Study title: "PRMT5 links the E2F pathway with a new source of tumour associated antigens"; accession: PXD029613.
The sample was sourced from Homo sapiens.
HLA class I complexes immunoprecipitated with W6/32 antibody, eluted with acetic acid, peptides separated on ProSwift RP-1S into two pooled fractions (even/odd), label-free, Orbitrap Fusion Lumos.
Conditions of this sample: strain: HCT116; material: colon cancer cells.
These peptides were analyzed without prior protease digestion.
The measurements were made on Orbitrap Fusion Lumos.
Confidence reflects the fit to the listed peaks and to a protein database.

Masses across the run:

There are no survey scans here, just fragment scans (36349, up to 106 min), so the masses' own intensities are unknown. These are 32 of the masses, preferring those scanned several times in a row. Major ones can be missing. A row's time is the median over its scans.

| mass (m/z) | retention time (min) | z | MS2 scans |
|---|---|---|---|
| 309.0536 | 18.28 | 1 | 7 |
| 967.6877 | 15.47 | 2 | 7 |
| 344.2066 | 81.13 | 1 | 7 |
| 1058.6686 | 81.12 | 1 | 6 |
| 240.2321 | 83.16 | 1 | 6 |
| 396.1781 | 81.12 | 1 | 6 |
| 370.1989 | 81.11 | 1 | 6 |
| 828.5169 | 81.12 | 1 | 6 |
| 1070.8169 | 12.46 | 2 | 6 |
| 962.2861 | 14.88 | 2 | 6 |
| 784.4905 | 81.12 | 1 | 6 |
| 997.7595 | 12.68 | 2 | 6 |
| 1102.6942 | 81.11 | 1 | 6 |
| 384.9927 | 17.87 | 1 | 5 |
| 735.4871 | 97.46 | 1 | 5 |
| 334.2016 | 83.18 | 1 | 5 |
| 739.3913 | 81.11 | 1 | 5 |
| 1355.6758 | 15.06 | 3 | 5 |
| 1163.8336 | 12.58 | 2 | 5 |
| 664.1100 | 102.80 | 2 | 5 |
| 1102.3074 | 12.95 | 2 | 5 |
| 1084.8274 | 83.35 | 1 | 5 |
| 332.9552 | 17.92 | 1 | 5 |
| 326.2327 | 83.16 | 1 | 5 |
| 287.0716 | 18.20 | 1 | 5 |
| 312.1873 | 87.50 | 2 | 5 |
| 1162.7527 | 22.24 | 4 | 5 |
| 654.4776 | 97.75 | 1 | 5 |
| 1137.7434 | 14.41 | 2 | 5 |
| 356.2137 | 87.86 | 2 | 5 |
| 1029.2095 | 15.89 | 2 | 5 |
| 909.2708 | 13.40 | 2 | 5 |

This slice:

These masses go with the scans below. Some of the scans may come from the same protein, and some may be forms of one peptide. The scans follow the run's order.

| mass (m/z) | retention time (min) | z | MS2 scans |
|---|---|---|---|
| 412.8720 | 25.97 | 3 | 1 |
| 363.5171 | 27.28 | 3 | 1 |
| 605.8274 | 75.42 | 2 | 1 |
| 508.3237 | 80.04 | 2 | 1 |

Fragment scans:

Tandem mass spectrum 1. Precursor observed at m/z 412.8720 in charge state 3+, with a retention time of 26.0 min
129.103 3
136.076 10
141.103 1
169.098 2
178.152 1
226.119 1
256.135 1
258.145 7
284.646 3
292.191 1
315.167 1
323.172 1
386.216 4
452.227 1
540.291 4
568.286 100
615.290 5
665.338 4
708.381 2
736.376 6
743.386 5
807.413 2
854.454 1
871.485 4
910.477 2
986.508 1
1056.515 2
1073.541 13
Candidate sequences:
1. YSDKKYRNY (confidence 99%)
Fragment ions: 136.076 is Imm-Y; 452.227 is y3; 615.290 is y4; 743.386 is y5; 854.454 is y6-NH3; 871.485 is y6; 986.508 is y7; 1056.515 is y8-NH3; 1073.541 is y8

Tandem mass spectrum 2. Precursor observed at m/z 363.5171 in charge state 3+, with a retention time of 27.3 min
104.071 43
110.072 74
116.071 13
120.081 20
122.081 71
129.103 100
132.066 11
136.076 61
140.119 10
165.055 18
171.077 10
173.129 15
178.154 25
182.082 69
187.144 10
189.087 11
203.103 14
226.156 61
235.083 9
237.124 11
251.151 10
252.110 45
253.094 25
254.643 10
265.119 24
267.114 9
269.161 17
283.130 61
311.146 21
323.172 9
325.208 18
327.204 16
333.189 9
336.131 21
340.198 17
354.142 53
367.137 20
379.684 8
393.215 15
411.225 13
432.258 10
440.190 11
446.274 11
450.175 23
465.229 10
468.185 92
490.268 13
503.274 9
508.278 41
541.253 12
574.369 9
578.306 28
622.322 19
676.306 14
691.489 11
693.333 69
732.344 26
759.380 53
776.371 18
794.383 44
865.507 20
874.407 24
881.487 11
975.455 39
Candidate sequences:
1. LTDHNPKTY (confidence 99%)
Fragment ions: 110.072 is Imm-H; 136.076 is Imm-Y; 182.082 is y1; 187.144 is a2; 254.643 is y4²⁺; 265.119 is y2-H2O; 283.130 is y2; 327.204 is internal PKT; 336.131 is internal TDH-H2O; 340.198 is internal NPK; 354.142 is internal TDH; 367.137 is internal DHN; 393.215 is y3-H2O; 411.225 is y3; 468.185 is internal TDHN; 490.268 is y4-H2O; 508.278 is y4; 622.322 is y5; 759.380 is y6; 874.407 is y7; 975.455 is y8

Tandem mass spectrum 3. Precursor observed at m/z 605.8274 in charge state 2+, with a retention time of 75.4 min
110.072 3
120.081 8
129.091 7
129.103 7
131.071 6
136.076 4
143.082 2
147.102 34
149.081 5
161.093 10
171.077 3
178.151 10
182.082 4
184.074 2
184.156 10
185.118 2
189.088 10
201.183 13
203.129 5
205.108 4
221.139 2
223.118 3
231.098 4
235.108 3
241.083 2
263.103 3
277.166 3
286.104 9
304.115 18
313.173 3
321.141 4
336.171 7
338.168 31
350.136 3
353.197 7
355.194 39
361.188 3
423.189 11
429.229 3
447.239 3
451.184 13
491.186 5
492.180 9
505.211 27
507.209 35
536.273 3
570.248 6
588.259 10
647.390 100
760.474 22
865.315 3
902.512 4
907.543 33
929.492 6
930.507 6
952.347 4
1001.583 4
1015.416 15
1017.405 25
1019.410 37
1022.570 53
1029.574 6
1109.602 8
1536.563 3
Candidate sequences:
1. TSDFIPRLVY (confidence 99%)
Fragment ions: 120.081 is Imm-F; 136.076 is Imm-Y; 161.093 is a2; 171.077 is b2-H2O; 182.082 is y1; 189.088 is b2; 235.108 is internal DF-CO; 263.103 is internal DF; 286.104 is b3-H2O; 304.115 is b3; 350.136 is internal SDF; 423.189 is a4; 451.184 is b4; 647.390 is y5; 760.474 is y6; 902.512 is a8; 907.543 is y7; 930.507 is b8; 1001.583 is a9; 1022.570 is y8; 1029.574 is b9; 1109.602 is y9

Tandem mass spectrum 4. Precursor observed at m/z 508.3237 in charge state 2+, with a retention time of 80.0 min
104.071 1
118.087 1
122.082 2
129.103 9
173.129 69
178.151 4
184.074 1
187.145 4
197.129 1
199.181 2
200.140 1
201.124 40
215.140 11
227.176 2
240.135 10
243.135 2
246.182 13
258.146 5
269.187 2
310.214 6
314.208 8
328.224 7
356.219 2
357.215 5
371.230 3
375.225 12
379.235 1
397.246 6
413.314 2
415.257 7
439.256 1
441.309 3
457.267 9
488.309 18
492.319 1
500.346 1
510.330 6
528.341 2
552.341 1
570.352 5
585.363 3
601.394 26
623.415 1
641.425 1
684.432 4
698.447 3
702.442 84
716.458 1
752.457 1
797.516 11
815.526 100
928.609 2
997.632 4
Candidate sequences:
1. SLITLIEKV (confidence 99%)
Fragment ions: 118.087 is y1; 173.129 is a2; 187.145 is internal IT-CO; 197.129 is internal IT-H2O; 199.181 is internal LI-CO; 201.124 is b2; 215.140 is internal IT; 227.176 is internal LI; 240.135 is internal EK-H2O; 243.135 is internal IE; 246.182 is y2; 258.146 is internal EK; 310.214 is internal LIT-H2O; 314.208 is b3; 328.224 is internal LIT; 356.219 is internal LIE; 357.215 is y3-H2O; 371.230 is internal IEK; 375.225 is y3; 397.246 is b4-H2O; 415.257 is b4; 441.309 is internal LITL; 457.267 is internal TLIE; 488.309 is y4; 500.346 is a5; 510.330 is b5-H2O; 528.341 is b5; 601.394 is y5; 623.415 is b6-H2O; 641.425 is b6; 684.432 is y6-H2O; 702.442 is y6; 752.457 is b7-H2O; 797.516 is y7-H2O; 815.526 is y7; 928.609 is y8

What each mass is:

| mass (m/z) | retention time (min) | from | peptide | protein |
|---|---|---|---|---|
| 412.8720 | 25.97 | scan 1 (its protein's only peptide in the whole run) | YSDKKYRNY | SGPL1 (rests on one peptide) |
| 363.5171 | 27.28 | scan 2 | LTDHNPKTY | CUL7 (or a close relative) |
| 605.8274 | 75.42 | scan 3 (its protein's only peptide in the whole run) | TSDFIPRLVY | ANO1 (or a close relative) (rests on one peptide) |
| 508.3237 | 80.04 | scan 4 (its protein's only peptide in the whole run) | SLITLIEKV | CPD (rests on one peptide) |